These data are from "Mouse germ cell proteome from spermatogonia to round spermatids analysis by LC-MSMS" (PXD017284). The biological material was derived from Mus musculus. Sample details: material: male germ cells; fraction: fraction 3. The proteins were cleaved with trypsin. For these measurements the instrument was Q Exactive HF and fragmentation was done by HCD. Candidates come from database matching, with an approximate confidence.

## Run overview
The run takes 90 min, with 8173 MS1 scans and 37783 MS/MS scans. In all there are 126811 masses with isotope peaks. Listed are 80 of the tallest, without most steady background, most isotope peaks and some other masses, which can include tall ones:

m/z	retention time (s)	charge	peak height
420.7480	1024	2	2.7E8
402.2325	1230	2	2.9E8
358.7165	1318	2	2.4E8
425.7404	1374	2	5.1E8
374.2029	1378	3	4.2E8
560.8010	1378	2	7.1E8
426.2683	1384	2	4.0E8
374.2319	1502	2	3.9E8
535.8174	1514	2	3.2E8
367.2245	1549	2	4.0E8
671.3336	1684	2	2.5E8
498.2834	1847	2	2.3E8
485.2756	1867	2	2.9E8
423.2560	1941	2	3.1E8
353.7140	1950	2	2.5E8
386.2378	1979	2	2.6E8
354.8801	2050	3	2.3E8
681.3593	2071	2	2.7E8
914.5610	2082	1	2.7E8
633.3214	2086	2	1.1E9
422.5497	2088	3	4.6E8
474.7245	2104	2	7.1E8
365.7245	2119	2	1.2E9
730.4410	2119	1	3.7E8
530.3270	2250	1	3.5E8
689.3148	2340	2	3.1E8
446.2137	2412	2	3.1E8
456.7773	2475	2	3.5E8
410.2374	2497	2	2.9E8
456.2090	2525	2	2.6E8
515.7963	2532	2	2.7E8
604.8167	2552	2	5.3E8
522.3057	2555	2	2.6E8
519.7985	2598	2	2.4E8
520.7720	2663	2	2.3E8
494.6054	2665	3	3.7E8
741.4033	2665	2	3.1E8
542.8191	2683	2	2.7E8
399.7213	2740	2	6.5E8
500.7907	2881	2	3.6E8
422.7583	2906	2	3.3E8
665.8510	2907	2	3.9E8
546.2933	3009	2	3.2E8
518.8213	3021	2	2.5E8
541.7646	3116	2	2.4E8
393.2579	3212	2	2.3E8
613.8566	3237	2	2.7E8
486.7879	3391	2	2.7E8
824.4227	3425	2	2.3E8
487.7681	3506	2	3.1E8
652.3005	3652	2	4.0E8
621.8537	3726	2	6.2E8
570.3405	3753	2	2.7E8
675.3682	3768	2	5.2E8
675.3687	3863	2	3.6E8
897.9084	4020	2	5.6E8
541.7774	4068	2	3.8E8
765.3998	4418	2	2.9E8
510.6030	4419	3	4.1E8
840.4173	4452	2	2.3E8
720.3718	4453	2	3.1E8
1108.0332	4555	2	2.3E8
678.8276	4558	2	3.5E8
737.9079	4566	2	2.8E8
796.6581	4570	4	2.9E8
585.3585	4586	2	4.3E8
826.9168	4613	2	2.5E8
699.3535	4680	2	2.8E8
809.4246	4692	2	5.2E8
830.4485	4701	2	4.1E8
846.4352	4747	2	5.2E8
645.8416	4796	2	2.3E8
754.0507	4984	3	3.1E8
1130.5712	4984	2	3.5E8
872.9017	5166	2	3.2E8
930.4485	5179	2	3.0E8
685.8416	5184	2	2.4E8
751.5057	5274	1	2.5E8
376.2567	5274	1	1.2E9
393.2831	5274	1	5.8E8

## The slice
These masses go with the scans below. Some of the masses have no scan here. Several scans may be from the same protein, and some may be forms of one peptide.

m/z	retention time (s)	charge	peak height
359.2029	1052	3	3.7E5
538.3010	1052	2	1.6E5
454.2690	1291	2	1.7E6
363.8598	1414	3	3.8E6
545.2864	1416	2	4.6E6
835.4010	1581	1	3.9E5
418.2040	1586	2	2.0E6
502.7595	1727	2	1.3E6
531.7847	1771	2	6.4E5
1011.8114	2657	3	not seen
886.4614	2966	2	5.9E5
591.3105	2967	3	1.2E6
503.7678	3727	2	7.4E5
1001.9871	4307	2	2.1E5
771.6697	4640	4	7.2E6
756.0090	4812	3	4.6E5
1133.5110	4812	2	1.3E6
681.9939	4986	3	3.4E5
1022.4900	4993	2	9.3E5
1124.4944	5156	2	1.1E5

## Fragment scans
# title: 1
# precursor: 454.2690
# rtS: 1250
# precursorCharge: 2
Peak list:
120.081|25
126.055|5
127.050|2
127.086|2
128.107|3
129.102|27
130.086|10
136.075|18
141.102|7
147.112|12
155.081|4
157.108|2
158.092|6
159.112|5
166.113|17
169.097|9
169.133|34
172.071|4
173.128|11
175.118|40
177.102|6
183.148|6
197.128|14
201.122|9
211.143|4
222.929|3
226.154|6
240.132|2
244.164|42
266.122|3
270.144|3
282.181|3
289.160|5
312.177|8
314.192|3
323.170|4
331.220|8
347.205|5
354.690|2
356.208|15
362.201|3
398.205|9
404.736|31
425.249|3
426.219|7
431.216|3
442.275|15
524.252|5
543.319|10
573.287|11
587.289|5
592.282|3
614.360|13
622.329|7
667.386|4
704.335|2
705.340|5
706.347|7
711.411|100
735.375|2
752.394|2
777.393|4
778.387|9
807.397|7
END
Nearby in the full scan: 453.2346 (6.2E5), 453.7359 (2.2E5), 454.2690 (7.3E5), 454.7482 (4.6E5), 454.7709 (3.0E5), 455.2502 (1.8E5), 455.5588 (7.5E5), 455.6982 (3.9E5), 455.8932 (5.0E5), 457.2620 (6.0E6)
Annotated peaks: 175.118 y1 | 442.275 y4 | 543.319 y5 | 614.360 y6 | 711.411 y7 | 356.208 y7²⁺ | 404.736 y8²⁺ | 197.128 b2 | 157.108 y1-H2O | 158.092 y1-NH3 | 425.249 y4-NH3 | 347.205 b4-H2O | 169.133 a2 | 141.102 internal PA-CO | 169.097 internal PA | 270.144 internal PAT
Potential peptides:
1. VPPATPVAR [confident, 99%]
From: AT-rich interactive domain-containing protein 3B (Arid3b, Q9Z1N7)

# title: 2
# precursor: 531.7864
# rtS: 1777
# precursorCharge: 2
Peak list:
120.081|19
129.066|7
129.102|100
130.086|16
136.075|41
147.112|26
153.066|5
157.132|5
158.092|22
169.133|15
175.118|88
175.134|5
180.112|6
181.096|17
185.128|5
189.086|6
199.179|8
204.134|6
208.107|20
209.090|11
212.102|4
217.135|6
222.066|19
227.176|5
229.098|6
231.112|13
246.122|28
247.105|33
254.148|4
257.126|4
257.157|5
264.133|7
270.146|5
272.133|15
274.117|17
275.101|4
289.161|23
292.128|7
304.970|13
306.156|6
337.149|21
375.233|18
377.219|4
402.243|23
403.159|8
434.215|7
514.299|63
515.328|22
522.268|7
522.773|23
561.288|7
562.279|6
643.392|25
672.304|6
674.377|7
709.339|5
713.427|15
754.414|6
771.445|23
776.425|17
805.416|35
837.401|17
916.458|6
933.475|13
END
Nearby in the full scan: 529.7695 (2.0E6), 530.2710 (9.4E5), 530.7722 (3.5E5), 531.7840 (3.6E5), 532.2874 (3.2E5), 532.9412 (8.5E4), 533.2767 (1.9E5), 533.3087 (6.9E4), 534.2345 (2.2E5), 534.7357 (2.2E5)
Annotated peaks: 175.118 y1 | 289.161 y2 | 402.243 y3 | 515.328 y4 | 643.392 y5 | 771.445 y6 | 292.128 b2 | 158.092 y1-NH3 | 272.133 y2-NH3 | 754.414 y6-NH3 | 274.117 b2-H2O | 275.101 b2-NH3 | 403.159 b3-NH3 | 264.133 a2 | 136.075 Imm-Y
Potential peptides:
1. QYQQIINR [confident, 99%]
From: RelA-associated inhibitor (Ppp1r13l, Q5I1X5)

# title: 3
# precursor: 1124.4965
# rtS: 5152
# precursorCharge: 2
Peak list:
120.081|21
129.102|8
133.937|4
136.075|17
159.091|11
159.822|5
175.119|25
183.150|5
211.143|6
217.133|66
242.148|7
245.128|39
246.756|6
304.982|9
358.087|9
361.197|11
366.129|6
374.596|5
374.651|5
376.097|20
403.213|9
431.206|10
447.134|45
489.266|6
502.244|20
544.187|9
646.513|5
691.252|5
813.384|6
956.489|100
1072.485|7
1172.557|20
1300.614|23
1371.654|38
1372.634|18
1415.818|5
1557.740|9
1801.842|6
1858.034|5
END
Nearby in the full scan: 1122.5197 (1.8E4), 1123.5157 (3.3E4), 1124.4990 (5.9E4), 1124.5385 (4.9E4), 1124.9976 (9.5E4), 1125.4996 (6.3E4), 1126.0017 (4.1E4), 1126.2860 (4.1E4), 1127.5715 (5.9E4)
Annotated peaks: 175.119 y1 | 361.197 y2 | 956.489 y7 | 1172.557 y9 | 1300.614 y10 | 1371.654 y11 | 1557.740 y12 | 1801.842 y14 | 376.097 b3 | 447.134 b4 | 544.187 b5 | 691.252 b6 | 358.087 b3-H2O | 217.133 internal PF-CO | 242.148 internal LQ | 245.128 internal PF | 431.206 internal PFW | 502.244 internal APFW | 120.081 Imm-F | 159.091 Imm-W
Potential peptides:
1. C(+39.99)TMAPFWAQTDPQELQWR [likely, 70%]
From: Protein arginine N-methyltransferase 7 (Prmt7, Q922X9), if the peptide is right

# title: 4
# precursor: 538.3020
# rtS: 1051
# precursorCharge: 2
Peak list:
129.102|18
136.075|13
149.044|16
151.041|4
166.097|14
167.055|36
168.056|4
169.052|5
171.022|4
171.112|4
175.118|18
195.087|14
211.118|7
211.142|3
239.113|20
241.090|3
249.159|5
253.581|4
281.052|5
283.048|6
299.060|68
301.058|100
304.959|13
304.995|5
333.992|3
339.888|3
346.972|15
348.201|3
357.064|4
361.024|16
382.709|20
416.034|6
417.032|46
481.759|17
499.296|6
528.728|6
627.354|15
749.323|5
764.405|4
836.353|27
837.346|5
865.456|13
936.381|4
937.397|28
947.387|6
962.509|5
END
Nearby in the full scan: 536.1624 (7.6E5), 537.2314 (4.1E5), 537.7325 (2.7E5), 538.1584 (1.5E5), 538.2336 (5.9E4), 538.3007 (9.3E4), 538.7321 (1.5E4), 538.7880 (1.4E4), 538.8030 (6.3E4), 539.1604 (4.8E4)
Annotated peaks: 175.118 y1 | 499.296 y5 | 627.354 y6 | 764.405 y7 | 382.709 y7²⁺ | 865.456 y8 | 962.509 y9 | 481.759 y9²⁺ | 211.142 b2
Potential peptides:
1. IPTHQVGPAR [confident, 99%]
From: Tastin (Troap, B7ZNG4)

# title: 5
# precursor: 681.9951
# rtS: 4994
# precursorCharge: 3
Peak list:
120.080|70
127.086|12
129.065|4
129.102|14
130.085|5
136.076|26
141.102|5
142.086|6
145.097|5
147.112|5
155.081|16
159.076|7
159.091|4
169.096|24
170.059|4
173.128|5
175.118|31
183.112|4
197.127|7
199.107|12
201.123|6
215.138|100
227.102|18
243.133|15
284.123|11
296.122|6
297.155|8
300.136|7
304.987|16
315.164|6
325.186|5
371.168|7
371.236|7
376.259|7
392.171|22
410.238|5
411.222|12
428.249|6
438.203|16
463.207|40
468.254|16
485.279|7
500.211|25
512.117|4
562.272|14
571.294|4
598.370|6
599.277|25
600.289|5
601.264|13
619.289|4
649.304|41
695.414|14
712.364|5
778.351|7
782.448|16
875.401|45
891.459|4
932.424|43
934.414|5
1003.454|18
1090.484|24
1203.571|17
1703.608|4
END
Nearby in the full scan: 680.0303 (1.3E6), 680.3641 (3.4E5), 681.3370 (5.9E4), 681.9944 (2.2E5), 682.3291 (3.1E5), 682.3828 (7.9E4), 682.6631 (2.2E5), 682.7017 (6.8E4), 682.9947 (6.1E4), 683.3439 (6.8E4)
Annotated peaks: 175.118 y1 | 392.171 y3 | 463.207 y4 | 562.272 y5 | 649.304 y6 | 778.351 y7 | 875.401 y8 | 438.203 y8²⁺ | 932.424 y9 | 1003.454 y10 | 1090.484 y11 | 1203.571 y12 | 142.086 b1 | 243.133 b2 | 411.222 b4 | 215.138 a2 | 127.086 internal GP-CO | 129.065 internal AG | 141.102 internal PA-CO | 155.081 internal GP | 159.076 internal SA | 169.096 internal PA | 173.128 internal LS-CO | 183.112 internal LS-H2O | 199.107 internal TP | 201.123 internal LS | 227.102 internal PE | 284.123 internal GPE | 300.136 internal PAM | 315.164 internal SVAG
Potential peptides:
1. (+42.01)-VTPAMAEVLSAGPESVAGC(+57.02)R [confident, 99%]
From: Exosome complex component RRP40 (Exosc3, A0A1S6GWI6)

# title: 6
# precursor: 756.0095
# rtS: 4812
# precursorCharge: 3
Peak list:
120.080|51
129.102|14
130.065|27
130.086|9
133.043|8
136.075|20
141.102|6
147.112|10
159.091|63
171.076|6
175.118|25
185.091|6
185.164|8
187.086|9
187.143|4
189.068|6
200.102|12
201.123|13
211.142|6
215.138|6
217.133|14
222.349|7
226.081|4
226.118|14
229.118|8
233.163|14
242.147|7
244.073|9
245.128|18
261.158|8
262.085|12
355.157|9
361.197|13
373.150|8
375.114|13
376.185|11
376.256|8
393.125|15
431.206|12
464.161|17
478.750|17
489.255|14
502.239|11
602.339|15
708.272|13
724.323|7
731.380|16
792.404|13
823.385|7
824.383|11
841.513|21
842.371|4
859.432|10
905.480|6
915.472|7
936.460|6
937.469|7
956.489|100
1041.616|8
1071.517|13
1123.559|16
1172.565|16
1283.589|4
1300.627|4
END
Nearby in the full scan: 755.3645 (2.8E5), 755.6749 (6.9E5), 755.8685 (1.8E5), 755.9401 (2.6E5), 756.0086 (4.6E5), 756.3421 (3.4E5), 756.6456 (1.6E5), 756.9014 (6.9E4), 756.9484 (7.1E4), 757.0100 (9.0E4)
Annotated peaks: 175.118 y1 | 361.197 y2 | 489.255 y3 | 245.128 y3²⁺ | 602.339 y4 | 731.380 y5 | 859.432 y6 | 956.489 y7 | 478.750 y7²⁺ | 1071.517 y8 | 1172.565 y9 | 1300.627 y10 | 262.085 b2 | 393.125 b3 | 464.161 b4 | 1283.589 y10-NH3 | 244.073 b2-H2O | 375.114 b3-H2O | 133.043 a1 | 200.102 internal AQ | 226.118 internal PQ | 242.147 internal LQ | 355.157 internal PQE | 431.206 internal PFW | 502.239 internal APFW | 120.080 Imm-F | 159.091 Imm-W
Potential peptides:
1. C(+57.02)TMAPFWAQTDPQELQWR via the M+1 peak [confident, 99%]
From: Protein arginine N-methyltransferase 7 (Prmt7, Q922X9)

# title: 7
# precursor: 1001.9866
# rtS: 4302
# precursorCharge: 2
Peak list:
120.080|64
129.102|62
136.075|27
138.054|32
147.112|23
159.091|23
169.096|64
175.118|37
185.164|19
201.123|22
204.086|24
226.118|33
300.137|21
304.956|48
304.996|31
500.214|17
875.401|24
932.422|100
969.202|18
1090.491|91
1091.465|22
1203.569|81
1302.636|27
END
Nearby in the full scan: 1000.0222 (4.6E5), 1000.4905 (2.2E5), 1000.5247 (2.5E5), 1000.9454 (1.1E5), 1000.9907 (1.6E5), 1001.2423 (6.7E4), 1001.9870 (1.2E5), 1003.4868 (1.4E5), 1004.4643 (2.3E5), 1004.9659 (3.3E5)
Annotated peaks: 175.118 y1 | 875.401 y8 | 932.422 y9 | 1090.491 y11 | 1203.569 y12 | 1302.636 y13 | 201.123 b2 | 169.096 internal PA | 226.118 internal AGP | 300.137 internal PAM | 500.214 internal PAMAE
Potential peptides:
1. VTPAMAEVLSAGPESVAGC(+57.02)R via the M+1 peak [probable, 90%]
From: Exosome complex component RRP40 (Exosc3, A0A1S6GWI6)

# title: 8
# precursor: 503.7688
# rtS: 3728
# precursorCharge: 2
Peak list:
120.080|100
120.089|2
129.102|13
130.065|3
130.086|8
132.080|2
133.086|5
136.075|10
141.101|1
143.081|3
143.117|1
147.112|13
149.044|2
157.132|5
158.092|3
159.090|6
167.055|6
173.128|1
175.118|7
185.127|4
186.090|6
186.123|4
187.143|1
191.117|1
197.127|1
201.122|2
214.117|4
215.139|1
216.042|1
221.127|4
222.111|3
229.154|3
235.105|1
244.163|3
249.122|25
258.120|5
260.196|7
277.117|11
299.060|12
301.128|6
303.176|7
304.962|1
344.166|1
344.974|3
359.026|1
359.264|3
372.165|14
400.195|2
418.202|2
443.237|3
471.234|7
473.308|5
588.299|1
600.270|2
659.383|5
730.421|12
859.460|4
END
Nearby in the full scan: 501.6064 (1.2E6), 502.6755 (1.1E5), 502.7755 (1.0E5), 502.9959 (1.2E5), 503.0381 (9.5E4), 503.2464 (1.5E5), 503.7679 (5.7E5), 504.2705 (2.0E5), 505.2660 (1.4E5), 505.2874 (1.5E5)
Annotated peaks: 147.112 y1 | 260.196 y2 | 359.264 y3 | 473.308 y4 | 659.383 y5 | 730.421 y6 | 859.460 y7 | 277.117 b2 | 129.102 y1-H2O | 130.086 y1-NH3 | 249.122 a2 | 186.123 internal NV-CO | 214.117 internal NV | 258.120 internal AW | 301.128 internal WN | 372.165 internal AWN | 400.195 internal WNV | 471.234 internal AWNV | 120.080 Imm-F | 159.090 Imm-W
Potential peptides:
1. FEAWNVIK [confident, 99%]
From: Pro-interleukin-16 (Il16, O54824)

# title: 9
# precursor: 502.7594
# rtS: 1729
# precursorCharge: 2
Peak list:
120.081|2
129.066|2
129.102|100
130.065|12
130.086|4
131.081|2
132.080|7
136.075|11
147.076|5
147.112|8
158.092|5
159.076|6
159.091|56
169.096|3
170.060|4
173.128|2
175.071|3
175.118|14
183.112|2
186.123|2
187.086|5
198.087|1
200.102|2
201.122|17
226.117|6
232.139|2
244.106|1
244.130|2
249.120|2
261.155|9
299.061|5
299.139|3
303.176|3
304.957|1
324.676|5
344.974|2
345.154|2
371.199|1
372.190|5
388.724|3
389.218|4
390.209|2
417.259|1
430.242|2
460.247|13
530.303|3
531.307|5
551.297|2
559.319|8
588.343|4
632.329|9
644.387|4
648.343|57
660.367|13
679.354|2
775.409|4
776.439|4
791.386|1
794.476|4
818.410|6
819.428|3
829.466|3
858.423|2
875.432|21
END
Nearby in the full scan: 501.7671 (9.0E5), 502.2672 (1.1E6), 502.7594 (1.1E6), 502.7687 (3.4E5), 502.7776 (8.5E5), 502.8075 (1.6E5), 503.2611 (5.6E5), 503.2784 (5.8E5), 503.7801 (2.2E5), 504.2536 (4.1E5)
Annotated peaks: 147.112 y1 | 261.155 y2 | 389.218 y3 | 460.247 y4 | 559.319 y5 | 660.367 y6 | 159.076 b2 | 345.154 b3 | 858.423 b8 | 129.102 y1-H2O | 130.086 y1-NH3 | 244.130 y2-NH3 | 372.190 y3-NH3 | 131.081 a2 | 159.091 Imm-W
Potential peptides:
1. TGWTVAQNK [confident, 99%]
From: KAT8 regulatory NSL complex subunit 3 (Kansl3, A2RSY1)

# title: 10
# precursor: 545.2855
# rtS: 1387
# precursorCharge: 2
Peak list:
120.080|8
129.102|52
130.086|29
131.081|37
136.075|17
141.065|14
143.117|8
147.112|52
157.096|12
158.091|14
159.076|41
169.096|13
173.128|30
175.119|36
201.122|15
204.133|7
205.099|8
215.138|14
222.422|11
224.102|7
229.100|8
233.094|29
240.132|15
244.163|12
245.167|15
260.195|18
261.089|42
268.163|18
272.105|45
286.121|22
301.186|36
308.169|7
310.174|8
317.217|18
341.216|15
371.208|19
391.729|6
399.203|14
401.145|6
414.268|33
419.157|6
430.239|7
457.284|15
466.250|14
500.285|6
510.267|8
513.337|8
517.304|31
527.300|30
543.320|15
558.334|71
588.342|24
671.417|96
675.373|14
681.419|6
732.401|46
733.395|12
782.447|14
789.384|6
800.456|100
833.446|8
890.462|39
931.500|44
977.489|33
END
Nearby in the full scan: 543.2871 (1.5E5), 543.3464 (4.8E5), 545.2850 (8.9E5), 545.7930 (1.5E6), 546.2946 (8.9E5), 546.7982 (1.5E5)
Annotated peaks: 147.112 y1 | 204.133 y2 | 301.186 y3 | 457.284 y4 | 558.334 y5 | 671.417 y6 | 800.456 y7 | 931.500 y8 | 466.250 y8²⁺ | 159.076 b2 | 419.157 b4 | 789.384 b7 | 129.102 y1-H2O | 130.086 y1-NH3 | 782.447 y7-H2O | 391.729 y7-H2O²⁺ | 141.065 b2-H2O | 272.105 b3-H2O | 401.145 b4-H2O | 131.081 a2 | 205.099 internal TM-CO | 215.138 internal LT | 233.094 internal TM | 261.089 internal ME
Potential peptides:
1. GTMELTRPGK [confident, 99%]
From: Protein arginine N-methyltransferase 7 (Prmt7, Q922X9)
Likely interfering peptide: LSGTGSAGATIR [z=2] - 175.119 y1 | 201.122 b2 | 517.304 y5 | 588.342 y6 | 675.373 y7 | 732.401 y8 | 833.446 y9 | 890.462 y10

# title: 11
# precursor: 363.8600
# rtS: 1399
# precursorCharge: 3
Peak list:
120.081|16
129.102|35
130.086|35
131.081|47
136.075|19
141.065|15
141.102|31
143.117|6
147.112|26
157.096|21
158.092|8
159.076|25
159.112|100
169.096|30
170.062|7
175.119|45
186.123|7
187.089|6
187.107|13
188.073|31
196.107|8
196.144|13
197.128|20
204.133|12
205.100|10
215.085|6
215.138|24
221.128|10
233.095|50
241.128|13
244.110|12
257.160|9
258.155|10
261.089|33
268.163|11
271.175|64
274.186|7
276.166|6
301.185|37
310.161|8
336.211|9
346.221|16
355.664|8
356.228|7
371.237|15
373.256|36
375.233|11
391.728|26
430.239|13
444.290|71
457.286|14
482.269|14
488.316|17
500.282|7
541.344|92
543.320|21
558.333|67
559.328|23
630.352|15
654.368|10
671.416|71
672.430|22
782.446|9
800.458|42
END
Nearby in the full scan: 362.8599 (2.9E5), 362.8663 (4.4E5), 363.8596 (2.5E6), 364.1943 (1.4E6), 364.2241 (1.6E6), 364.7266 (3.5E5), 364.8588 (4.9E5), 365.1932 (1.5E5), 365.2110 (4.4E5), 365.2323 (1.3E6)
Same neutral mass as scan 10, in a different charge state and at about the same time. Shared peaks include scan 10's b2, y1, y2, y3, y4, y5, y6 and y7.
Annotated peaks: 147.112 y1 | 204.133 y2 | 301.185 y3 | 457.286 y4 | 558.333 y5 | 671.416 y6 | 336.211 y6²⁺ | 800.458 y7 | 159.076 b2 | 129.102 y1-H2O | 130.086 y1-NH3 | 186.123 y2-H2O | 187.107 y2-NH3 | 782.446 y7-H2O | 391.728 y7-H2O²⁺ | 141.065 b2-H2O | 131.081 a2 | 371.237 internal LTR | 500.282 internal ELTR
Potential peptides:
1. GTMELTRPGK [confident, 99%]
From: Protein arginine N-methyltransferase 7 (Prmt7, Q922X9)

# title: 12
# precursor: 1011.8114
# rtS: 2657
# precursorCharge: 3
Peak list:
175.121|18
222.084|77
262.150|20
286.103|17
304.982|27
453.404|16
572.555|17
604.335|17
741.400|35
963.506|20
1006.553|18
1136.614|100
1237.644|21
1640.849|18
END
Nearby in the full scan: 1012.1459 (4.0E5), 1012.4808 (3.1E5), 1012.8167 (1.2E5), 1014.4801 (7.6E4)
Annotated peaks: 175.121 y1 | 262.150 y2 | 604.335 y5 | 741.400 y6 | 1136.614 y10 | 1237.644 y11 | 1640.849 y16
Potential peptides:
1. SSSSEGGGTASTTPSVASSSATPNAIHTLQSR [possible, 60%]
From: KAT8 regulatory NSL complex subunit 3 (Kansl3, A2RSY1), if the peptide is right

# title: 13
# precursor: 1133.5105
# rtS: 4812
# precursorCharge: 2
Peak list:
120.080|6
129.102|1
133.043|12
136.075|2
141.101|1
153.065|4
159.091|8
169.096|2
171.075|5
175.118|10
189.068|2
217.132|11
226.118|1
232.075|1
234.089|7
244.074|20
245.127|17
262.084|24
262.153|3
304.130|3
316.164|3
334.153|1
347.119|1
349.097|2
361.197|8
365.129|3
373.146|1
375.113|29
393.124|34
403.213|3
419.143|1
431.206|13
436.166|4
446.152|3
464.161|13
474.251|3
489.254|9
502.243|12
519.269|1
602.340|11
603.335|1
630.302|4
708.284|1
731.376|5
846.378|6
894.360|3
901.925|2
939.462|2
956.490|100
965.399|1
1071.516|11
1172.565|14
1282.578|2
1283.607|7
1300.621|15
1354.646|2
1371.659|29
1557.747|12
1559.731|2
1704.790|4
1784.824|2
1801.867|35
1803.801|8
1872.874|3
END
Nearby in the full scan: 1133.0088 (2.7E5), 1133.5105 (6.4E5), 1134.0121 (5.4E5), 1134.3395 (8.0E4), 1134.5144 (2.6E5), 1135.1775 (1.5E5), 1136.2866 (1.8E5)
Annotated peaks: 175.118 y1 | 361.197 y2 | 489.254 y3 | 602.340 y4 | 731.376 y5 | 956.490 y7 | 1071.516 y8 | 1172.565 y9 | 1300.621 y10 | 1371.659 y11 | 1557.747 y12 | 1801.867 y14 | 262.084 b2 | 393.124 b3 | 464.161 b4 | 708.284 b6 | 894.360 b7 | 965.399 b8 | 939.462 y7-NH3 | 1283.607 y10-NH3 | 1784.824 y14-NH3 | 244.074 b2-H2O | 375.113 b3-H2O | 446.152 b4-H2O | 133.043 a1 | 234.089 a2 | 365.129 a3 | 436.166 a4 | 141.101 internal AP-CO | 169.096 internal AP | 217.132 internal PF-CO | 226.118 internal PQ | 245.127 internal PF | 304.130 internal TMA | 316.164 internal APF | 334.153 internal FW | 431.206 internal PFW | 502.243 internal APFW | 630.302 internal PFWAQ | 120.080 Imm-F | 159.091 Imm-W
Potential peptides:
1. C(+57.02)TMAPFWAQTDPQELQWR via the M+1 peak [confident, 99%]
From: Protein arginine N-methyltransferase 7 (Prmt7, Q922X9)

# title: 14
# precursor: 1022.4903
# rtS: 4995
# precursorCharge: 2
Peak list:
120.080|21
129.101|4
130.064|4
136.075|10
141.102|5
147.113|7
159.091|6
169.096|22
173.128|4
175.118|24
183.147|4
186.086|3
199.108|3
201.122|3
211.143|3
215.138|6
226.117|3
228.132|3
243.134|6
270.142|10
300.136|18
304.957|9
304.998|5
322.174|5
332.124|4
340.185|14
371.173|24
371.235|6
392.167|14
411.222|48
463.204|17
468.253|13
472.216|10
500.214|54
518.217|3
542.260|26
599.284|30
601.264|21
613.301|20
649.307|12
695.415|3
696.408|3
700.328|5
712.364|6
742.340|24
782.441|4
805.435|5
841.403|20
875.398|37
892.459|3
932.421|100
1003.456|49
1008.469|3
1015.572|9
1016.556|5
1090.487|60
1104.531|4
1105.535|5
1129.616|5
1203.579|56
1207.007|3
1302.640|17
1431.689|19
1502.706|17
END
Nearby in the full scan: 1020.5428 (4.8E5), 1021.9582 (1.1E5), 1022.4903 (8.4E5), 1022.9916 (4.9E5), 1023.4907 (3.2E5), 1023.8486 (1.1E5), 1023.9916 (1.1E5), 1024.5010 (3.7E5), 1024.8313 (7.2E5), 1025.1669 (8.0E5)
The same neutral mass as scan 5, in a different charge state and at about the same time. Recurring here: that scan's y3, y4, y6, y8, y9, y10, y11 and y12.
Annotated peaks: 175.118 y1 | 392.167 y3 | 463.204 y4 | 649.307 y6 | 875.398 y8 | 932.421 y9 | 1003.456 y10 | 1090.487 y11 | 1203.579 y12 | 1302.640 y13 | 1431.689 y14 | 1502.706 y15 | 243.134 b2 | 340.185 b3 | 411.222 b4 | 542.260 b5 | 613.301 b6 | 742.340 b7 | 841.403 b8 | 322.174 b3-H2O | 215.138 a2 | 141.102 internal PA-CO | 169.096 internal PA | 173.128 internal LS-CO | 199.108 internal TP | 201.122 internal LS | 226.117 internal AGP | 228.132 internal VAG | 270.142 internal TPA | 300.136 internal PAM | 332.124 internal MAE | 371.173 internal PAMA | 500.214 internal PAMAE | 599.284 internal PAMAEV
Potential peptides:
1. (+42.01)-VTPAMAEVLSAGPESVAGC(+57.02)R [confident, 99%]
From: Exosome complex component RRP40 (Exosc3, A0A1S6GWI6)

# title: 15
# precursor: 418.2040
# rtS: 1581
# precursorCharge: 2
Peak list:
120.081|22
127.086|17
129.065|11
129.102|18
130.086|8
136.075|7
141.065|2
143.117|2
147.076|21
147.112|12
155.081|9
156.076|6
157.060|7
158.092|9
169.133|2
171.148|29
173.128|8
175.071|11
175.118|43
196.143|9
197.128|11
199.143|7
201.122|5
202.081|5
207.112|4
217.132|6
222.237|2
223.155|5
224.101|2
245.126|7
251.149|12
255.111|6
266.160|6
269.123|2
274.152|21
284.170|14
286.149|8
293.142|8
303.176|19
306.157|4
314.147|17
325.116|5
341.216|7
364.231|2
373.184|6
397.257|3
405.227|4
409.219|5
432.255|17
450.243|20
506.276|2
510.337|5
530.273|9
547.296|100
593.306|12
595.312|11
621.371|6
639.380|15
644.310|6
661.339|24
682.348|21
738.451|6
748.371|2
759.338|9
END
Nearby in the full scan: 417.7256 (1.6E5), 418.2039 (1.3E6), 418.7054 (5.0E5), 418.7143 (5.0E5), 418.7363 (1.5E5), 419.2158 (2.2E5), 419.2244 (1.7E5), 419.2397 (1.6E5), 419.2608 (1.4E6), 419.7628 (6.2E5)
Annotated peaks: 175.118 y1 | 303.176 y2 | 450.243 y3 | 547.296 y4 | 274.152 y4²⁺ | 661.339 y5 | 748.371 y6 | 175.071 b2 | 158.092 y1-NH3 | 286.149 y2-NH3 | 530.273 y4-NH3 | 644.310 y5-NH3 | 157.060 b2-H2O | 147.076 a2 | 202.081 internal SN | 217.132 internal PF-CO | 245.126 internal PF | 373.184 internal PFQ | 120.081 Imm-F
Potential peptides:
1. SSNPFQR [confident, 99%]
From: Cytochrome c oxidase assembly protein COX11, mitochondrial (Cox11, Q6P8I6)

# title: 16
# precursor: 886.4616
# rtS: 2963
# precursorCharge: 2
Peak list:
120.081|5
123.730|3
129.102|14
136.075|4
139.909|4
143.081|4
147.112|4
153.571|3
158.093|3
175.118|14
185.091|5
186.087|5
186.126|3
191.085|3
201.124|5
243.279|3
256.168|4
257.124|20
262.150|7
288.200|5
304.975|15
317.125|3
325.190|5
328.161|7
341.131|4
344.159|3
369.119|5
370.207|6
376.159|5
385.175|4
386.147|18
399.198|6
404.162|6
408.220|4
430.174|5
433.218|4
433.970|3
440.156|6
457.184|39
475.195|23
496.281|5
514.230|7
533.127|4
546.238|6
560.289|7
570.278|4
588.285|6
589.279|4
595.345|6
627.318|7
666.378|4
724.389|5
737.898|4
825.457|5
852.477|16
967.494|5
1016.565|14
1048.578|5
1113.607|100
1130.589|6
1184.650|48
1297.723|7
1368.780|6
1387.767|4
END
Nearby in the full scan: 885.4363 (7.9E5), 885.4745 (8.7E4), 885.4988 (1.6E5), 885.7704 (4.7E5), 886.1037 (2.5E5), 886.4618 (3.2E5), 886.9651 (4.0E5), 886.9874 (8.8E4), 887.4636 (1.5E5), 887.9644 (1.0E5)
Annotated peaks: 147.112 y1 | 1016.565 y9 | 1113.607 y10 | 1184.650 y11 | 1297.723 y12 | 1368.780 y13 | 404.162 b5 | 475.195 b6 | 588.285 b7 | 129.102 y1-H2O | 386.147 b5-H2O | 457.184 b6-H2O | 570.278 b7-H2O | 191.085 a2 | 560.289 a7 | 143.081 internal AA | 186.087 internal GGA | 201.124 internal SL | 257.124 internal GGAA | 317.125 internal MGGA | 595.345 internal PPTSLV
Potential peptides:
1. SMGGAAIAPPTSLVEKDK [probable, 90%]
From: Splicing factor 45 (Rbm17, Q8JZX4)

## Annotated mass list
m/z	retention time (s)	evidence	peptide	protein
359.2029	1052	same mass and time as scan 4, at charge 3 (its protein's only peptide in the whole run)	IPTHQVGPAR	Troap (rests on one peptide)
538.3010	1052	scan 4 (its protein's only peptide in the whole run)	IPTHQVGPAR	Troap (rests on one peptide)
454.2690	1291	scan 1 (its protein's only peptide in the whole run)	VPPATPVAR	Arid3b (rests on one peptide)
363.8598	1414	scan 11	GTMELTRPGK	Prmt7
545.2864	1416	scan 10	GTMELTRPGK	Prmt7
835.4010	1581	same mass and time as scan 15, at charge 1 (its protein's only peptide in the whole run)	SSNPFQR	Cox11 (rests on one peptide)
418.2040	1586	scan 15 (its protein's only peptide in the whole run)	SSNPFQR	Cox11 (rests on one peptide)
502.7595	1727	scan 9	TGWTVAQNK	Kansl3
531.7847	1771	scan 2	QYQQIINR	Ppp1r13l
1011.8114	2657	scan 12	SSSSEGGGTASTTPSVASSSATPNAIHTLQSR (uncertain)	Kansl3, if the peptide is right
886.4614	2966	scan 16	SMGGAAIAPPTSLVEKDK	Rbm17
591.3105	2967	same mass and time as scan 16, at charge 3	SMGGAAIAPPTSLVEKDK	Rbm17
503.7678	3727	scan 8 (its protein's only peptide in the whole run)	FEAWNVIK	Il16 (rests on one peptide)
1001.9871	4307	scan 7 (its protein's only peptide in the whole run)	VTPAMAEVLSAGPESVAGC(+57.02)R via the M+1 peak	Exosc3 (rests on one peptide)
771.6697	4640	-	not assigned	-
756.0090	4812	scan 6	C(+57.02)TMAPFWAQTDPQELQWR via the M+1 peak	Prmt7
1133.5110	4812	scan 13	C(+57.02)TMAPFWAQTDPQELQWR via the M+1 peak	Prmt7
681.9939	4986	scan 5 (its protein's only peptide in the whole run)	(+42.01)-VTPAMAEVLSAGPESVAGC(+57.02)R	Exosc3 (rests on one peptide)
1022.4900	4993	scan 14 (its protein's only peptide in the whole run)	(+42.01)-VTPAMAEVLSAGPESVAGC(+57.02)R	Exosc3 (rests on one peptide)
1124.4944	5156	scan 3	C(+39.99)TMAPFWAQTDPQELQWR (uncertain)	Prmt7, if the peptide is right

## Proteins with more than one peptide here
- Scans 6, 10, 11 and 13: 2 peptides of Protein arginine N-methyltransferase 7 (Prmt7, Q922X9). These scans cover residues 294-311 and 598-607 of its 692 residues. Scan 3 may belong here too.